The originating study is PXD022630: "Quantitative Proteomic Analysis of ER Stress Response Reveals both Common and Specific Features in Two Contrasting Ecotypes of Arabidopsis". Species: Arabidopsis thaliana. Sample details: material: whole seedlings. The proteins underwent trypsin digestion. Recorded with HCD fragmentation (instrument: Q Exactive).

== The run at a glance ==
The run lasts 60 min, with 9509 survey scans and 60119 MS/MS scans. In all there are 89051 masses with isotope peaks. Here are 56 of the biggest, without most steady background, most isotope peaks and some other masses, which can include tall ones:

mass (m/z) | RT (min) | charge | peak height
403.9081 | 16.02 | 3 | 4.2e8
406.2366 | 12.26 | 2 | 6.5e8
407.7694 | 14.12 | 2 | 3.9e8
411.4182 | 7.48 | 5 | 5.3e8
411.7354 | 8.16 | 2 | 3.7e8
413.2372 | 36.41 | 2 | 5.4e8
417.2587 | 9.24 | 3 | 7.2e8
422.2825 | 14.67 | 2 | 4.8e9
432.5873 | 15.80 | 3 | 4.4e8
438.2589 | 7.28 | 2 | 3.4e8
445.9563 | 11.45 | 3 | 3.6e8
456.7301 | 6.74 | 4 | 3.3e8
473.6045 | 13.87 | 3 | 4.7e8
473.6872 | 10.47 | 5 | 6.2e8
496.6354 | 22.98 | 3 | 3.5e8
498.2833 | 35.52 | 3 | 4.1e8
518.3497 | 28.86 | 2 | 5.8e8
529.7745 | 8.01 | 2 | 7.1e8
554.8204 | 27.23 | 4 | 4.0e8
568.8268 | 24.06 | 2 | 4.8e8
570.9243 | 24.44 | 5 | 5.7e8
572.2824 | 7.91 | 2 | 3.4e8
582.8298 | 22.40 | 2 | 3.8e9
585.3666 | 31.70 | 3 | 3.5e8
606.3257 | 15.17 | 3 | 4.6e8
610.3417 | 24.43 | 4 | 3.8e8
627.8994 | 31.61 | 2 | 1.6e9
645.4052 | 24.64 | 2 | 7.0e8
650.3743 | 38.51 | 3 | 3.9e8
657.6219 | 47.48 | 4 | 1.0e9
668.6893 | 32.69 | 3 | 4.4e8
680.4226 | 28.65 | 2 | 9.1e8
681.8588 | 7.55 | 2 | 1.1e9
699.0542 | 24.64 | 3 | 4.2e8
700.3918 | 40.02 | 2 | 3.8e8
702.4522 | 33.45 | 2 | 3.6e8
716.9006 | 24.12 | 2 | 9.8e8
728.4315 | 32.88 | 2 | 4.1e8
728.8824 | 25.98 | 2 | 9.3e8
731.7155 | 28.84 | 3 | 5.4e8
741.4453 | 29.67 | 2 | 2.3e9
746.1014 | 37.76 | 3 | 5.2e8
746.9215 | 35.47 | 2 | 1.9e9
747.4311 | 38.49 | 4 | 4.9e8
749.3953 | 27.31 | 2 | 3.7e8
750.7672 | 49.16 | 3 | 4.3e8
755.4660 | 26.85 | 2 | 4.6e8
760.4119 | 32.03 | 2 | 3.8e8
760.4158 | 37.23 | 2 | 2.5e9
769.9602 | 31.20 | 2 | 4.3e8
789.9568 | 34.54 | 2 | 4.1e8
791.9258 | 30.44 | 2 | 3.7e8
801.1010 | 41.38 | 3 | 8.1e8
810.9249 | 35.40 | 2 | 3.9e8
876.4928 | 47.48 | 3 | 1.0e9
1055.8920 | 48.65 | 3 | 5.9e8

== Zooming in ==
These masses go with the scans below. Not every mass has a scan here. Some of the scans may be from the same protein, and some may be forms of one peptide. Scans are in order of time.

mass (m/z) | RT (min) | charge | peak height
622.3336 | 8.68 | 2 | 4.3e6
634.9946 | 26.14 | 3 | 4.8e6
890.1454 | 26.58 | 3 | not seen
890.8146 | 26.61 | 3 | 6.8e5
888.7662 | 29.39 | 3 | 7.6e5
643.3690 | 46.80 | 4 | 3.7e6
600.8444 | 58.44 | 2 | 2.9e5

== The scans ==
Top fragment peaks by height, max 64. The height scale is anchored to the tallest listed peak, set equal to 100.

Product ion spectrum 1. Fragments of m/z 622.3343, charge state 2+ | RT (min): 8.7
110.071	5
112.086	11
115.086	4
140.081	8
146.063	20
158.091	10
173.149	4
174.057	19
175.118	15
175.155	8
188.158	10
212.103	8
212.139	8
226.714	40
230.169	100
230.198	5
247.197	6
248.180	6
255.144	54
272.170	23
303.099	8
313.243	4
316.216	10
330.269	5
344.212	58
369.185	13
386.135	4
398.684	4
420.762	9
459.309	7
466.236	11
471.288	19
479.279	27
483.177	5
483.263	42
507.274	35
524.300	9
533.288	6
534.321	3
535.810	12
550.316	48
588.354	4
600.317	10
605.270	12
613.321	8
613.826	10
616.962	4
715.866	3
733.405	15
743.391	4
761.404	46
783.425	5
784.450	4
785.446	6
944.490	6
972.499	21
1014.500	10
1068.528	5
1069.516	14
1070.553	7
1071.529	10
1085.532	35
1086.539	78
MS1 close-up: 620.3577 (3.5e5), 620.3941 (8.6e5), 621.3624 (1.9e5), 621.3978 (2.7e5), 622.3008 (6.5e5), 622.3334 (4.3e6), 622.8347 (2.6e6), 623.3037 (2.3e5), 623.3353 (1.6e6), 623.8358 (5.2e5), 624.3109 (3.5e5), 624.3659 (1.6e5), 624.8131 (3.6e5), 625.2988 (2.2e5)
Assigned peaks:
ion	m/z
y1	175.12
y2	272.17
y4	483.26
y5++	420.76
y6++	471.29
y7++	535.81
b1	174.06
b2	303.10
b4	761.40
b6	972.50
y1-NH3	158.09
y2-NH3	255.14
y3-NH3	369.19
y4-NH3	466.24
b3-H2O	386.14
b4-H2O	743.39
a1	146.06
a4	733.41
a6	944.49
p-H2O++	613.32
p-NH3++	613.83
int. ETK(tmt)	588.35
imm(R-NH3)	112.09
cleaved tag	230.17
Best candidate: (ac)-METK(tmt)PNPR, near certain
Source protein: Calcium-dependent protein kinase 11 (CPK11, Q39016)

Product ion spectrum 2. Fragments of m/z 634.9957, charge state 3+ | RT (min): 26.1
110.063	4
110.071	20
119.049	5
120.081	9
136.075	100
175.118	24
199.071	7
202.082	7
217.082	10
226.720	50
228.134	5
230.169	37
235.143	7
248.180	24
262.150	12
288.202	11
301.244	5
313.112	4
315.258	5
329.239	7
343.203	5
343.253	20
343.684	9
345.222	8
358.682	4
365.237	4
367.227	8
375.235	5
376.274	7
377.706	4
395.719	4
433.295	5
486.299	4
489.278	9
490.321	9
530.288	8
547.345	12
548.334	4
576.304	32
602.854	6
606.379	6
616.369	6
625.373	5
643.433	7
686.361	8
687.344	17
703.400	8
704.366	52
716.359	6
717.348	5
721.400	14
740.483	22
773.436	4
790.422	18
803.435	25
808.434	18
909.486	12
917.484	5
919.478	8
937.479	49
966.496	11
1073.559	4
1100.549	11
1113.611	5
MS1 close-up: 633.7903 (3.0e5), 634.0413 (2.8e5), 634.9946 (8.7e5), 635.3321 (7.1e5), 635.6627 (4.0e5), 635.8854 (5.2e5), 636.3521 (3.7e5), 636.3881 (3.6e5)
Assigned peaks:
ion	m/z
y1	175.12
y2	262.15
y3	375.24
y4	489.28
y5	576.30
y6	704.37
y7	803.44
y8	966.50
b1	343.25
b2	490.32
b3	547.35
b5	721.40
b6	808.43
b7	937.48
b8	1100.55
y6-H2O	686.36
y6-NH3	687.34
y6-H2O++	343.68
b4-H2O	616.37
b5-H2O	703.40
b6-H2O	790.42
b7-H2O	919.48
a1	315.26
a7	909.49
int. SE-H2O	199.07
int. SN	202.08
int. SE	217.08
int. VQ	228.13
imm(F)	120.08
imm(Y)	136.08
cleaved tag	230.17
Best candidate: (tmt)-IFGSSSEYVQSNISR, near certain
Source protein: Uncharacterized protein (C24_LOCUS16211, A0A5S9XMB3)

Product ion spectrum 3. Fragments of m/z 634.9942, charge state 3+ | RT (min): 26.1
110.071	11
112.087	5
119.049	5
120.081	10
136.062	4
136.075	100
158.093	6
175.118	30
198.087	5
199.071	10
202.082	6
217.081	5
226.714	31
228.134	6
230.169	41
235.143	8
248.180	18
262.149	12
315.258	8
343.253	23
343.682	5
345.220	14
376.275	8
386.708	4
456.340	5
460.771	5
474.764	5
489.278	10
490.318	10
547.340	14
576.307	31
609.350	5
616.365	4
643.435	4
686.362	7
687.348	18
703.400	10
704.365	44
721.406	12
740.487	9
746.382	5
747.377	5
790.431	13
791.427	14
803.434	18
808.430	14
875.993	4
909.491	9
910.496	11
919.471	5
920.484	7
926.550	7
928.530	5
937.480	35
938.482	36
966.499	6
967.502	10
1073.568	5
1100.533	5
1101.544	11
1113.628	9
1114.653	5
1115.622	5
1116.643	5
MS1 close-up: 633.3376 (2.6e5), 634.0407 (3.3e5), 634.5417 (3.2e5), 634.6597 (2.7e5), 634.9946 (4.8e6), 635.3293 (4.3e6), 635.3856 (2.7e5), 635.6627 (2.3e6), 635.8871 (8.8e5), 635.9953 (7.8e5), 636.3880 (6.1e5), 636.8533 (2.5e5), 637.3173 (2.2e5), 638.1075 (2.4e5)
The same precursor as scan 2 and at about the same time. The peaks in common include scan 2's b8, y1, y2, y4, y5, y6, y7 and y8.
Assigned peaks:
ion	m/z
y1	175.12
y2	262.15
y4	489.28
y5	576.31
y6	704.37
y7	803.43
y8	966.50
b1	343.25
b2	490.32
b3	547.34
b5	721.41
b6	808.43
b7	937.48
b8	1100.53
y1-NH3	158.09
y6-H2O	686.36
y6-NH3	687.35
y6-H2O++	343.68
b4-H2O	616.37
b5-H2O	703.40
b6-H2O	790.43
b7-H2O	919.47
a1	315.26
a7	909.49
int. SE-H2O	199.07
int. SN	202.08
int. SE	217.08
int. VQ	228.13
imm(R-NH3)	112.09
imm(F)	120.08
imm(Y)	136.08
cleaved tag	230.17
a7 M+1	910.50
b7 M+1	938.48
Best candidate: (tmt)-IFGSSSEYVQSNISR, near certain
Source protein: Uncharacterized protein (C24_LOCUS16211, A0A5S9XMB3)

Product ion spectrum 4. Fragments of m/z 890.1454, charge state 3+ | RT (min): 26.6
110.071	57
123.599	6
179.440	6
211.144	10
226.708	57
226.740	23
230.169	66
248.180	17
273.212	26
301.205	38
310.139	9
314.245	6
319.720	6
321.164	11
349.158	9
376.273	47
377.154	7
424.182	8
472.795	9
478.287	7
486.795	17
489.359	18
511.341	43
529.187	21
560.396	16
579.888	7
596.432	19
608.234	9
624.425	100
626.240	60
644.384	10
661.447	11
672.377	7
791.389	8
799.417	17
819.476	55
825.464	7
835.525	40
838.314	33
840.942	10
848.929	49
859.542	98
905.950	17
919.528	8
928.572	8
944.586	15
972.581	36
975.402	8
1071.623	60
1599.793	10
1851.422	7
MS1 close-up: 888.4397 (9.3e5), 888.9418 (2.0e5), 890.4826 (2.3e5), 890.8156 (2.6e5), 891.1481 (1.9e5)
Assigned peaks:
ion	m/z
y1	376.27
y2	489.36
y3	560.40
y4	661.45
y6	859.54
y8	1071.62
y13	1599.79
y14++	848.93
b1	301.21
b3	511.34
b4	624.43
b6	835.53
b7	972.58
b7++	486.80
b13++	799.42
y13-H2O++	791.39
b7-NH3++	478.29
a1	273.21
a4	596.43
a7	944.59
int. PL	211.14
int. PPD	310.14
int. PNH	349.16
int. PPDN	424.18
int. PDNSD	529.19
int. PPDNSD	626.24
int. PLIPNH	672.38
imm(H)	110.07
cleaved tag	230.17
Best candidate: (tmt)-APLIPNHPPDNSDPDPTTAIK(tmt), near certain
Source protein: pyruvate dehydrogenase (acetyl-transferring) (AT9943_LOCUS8484, A0A7G2EFE5)

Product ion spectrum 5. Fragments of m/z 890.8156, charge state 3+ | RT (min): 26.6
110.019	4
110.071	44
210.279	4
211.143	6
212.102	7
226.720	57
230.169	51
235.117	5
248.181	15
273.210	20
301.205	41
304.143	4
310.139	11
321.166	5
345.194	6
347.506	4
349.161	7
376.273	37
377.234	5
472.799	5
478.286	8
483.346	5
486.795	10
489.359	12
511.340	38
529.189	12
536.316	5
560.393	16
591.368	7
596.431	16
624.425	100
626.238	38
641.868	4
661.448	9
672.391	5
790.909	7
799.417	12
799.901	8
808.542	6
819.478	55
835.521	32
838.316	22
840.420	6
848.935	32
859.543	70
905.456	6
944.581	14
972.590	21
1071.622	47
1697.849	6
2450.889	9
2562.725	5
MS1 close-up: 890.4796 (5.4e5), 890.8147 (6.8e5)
Assigned peaks:
ion	m/z
y1	376.27
y2	489.36
y3	560.39
y4	661.45
y6	859.54
y8	1071.62
y8++	536.32
y14++	848.94
b1	301.21
b3	511.34
b4	624.43
b6	835.52
b7	972.59
b7++	486.80
b13++	799.42
b15++	905.46
y14-NH3++	840.42
b7-NH3++	478.29
b13-NH3++	790.91
a1	273.21
a3	483.35
a4	596.43
a7	944.58
int. PL	211.14
int. PN	212.10
int. HP	235.12
int. PPD	310.14
int. PNH	349.16
int. PDNSD	529.19
int. PPDNSD	626.24
int. PLIPNH	672.39
imm(H)	110.07
cleaved tag	230.17
Best candidate: (tmt)-APLIPNHPPDNSDPDPTTAIK(tmt) as its M+2 isotope, near certain
Source protein: pyruvate dehydrogenase (acetyl-transferring) (AT9943_LOCUS8484, A0A7G2EFE5)

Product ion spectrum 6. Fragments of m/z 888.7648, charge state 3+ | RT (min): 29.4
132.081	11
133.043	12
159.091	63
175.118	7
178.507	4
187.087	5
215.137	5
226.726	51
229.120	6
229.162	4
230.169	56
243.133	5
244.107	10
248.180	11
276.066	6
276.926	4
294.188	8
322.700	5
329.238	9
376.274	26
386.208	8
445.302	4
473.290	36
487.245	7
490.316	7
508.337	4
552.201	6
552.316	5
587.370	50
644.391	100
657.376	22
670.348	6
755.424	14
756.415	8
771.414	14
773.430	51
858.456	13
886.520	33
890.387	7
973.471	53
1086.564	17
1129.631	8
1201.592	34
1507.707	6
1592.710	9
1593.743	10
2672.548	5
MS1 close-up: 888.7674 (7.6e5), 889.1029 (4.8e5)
Assigned peaks:
ion	m/z
y1	376.27
y2	490.32
y3	587.37
y3++	294.19
y4	644.39
y4++	322.70
y5	773.43
y6	886.52
y8	1129.63
b1	329.24
b3	473.29
b5	657.38
b7	771.41
b8	858.46
b9	973.47
b10	1086.56
b11	1201.59
b15	1592.71
y5-H2O	755.42
y5-NH3	756.42
a3	445.30
int. LE-CO	215.14
int. DL	229.12
int. LE	243.13
int. GW	244.11
int. DC(cam)	276.07
imm(C(cam))	133.04
imm(W)	159.09
cleaved tag	230.17
Best candidate: (tmt)-VGSPSGGSDLDC(cam)SSGWLEGPNK(tmt), near certain
Source protein: Putative tRNA (cytidine(32)/guanosine(34)-2'-O)-methyltransferase (At5g01230, B9DGA2)

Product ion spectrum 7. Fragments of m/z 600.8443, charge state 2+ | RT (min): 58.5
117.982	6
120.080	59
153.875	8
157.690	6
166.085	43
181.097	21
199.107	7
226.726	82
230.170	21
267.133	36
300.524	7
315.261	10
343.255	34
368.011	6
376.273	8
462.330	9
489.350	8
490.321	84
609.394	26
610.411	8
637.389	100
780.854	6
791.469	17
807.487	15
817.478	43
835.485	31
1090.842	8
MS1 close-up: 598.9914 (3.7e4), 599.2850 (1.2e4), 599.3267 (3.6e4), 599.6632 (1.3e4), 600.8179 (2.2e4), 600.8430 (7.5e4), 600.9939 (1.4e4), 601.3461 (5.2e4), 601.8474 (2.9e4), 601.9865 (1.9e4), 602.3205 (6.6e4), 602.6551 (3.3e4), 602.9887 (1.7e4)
Assigned peaks:
ion	m/z
y1	166.09
y2	267.13
b1	343.26
b2	490.32
b3	637.39
b5	835.49
b5-H2O	817.48
a1	315.26
a2	462.33
a3	609.39
a5	807.49
int. PT-H2O	181.10
int. PT	199.11
imm(F)	120.08
cleaved tag	230.17
Best candidate: (tmt)-LFFPTVTF, near certain
Source protein: Putative tRNA (cytidine(32)/guanosine(34)-2'-O)-methyltransferase (At5g01230, B9DGA2)

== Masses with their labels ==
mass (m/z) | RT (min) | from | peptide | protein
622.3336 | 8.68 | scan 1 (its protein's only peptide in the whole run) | (ac)-METK(tmt)PNPR | CPK11 (rests on one peptide)
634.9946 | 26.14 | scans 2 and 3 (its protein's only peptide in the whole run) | (tmt)-IFGSSSEYVQSNISR | Uncharacterized protein (A0A5S9XMB3) (rests on one peptide)
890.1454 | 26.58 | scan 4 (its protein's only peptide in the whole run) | (tmt)-APLIPNHPPDNSDPDPTTAIK(tmt) | pyruvate dehydrogenase (acetyl-transferring) (A0A7G2EFE5) (rests on one peptide)
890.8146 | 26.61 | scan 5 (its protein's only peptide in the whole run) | (tmt)-APLIPNHPPDNSDPDPTTAIK(tmt) as its M+2 isotope | pyruvate dehydrogenase (acetyl-transferring) (A0A7G2EFE5) (rests on one peptide)
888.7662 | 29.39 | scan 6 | (tmt)-VGSPSGGSDLDC(cam)SSGWLEGPNK(tmt) | Putative tRNA (cytidine(32)/guanosine(34)-2'-O)-methyltransferase (B9DGA2)
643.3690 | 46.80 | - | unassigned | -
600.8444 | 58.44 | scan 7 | (tmt)-LFFPTVTF | Putative tRNA (cytidine(32)/guanosine(34)-2'-O)-methyltransferase (B9DGA2)

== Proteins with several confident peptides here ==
- Scans 6 and 7: 2 peptides of Putative tRNA (cytidine(32)/guanosine(34)-2'-O)-methyltransferase (At5g01230, B9DGA2). These scans cover residues 182-189 and 227-248 of its 309 residues.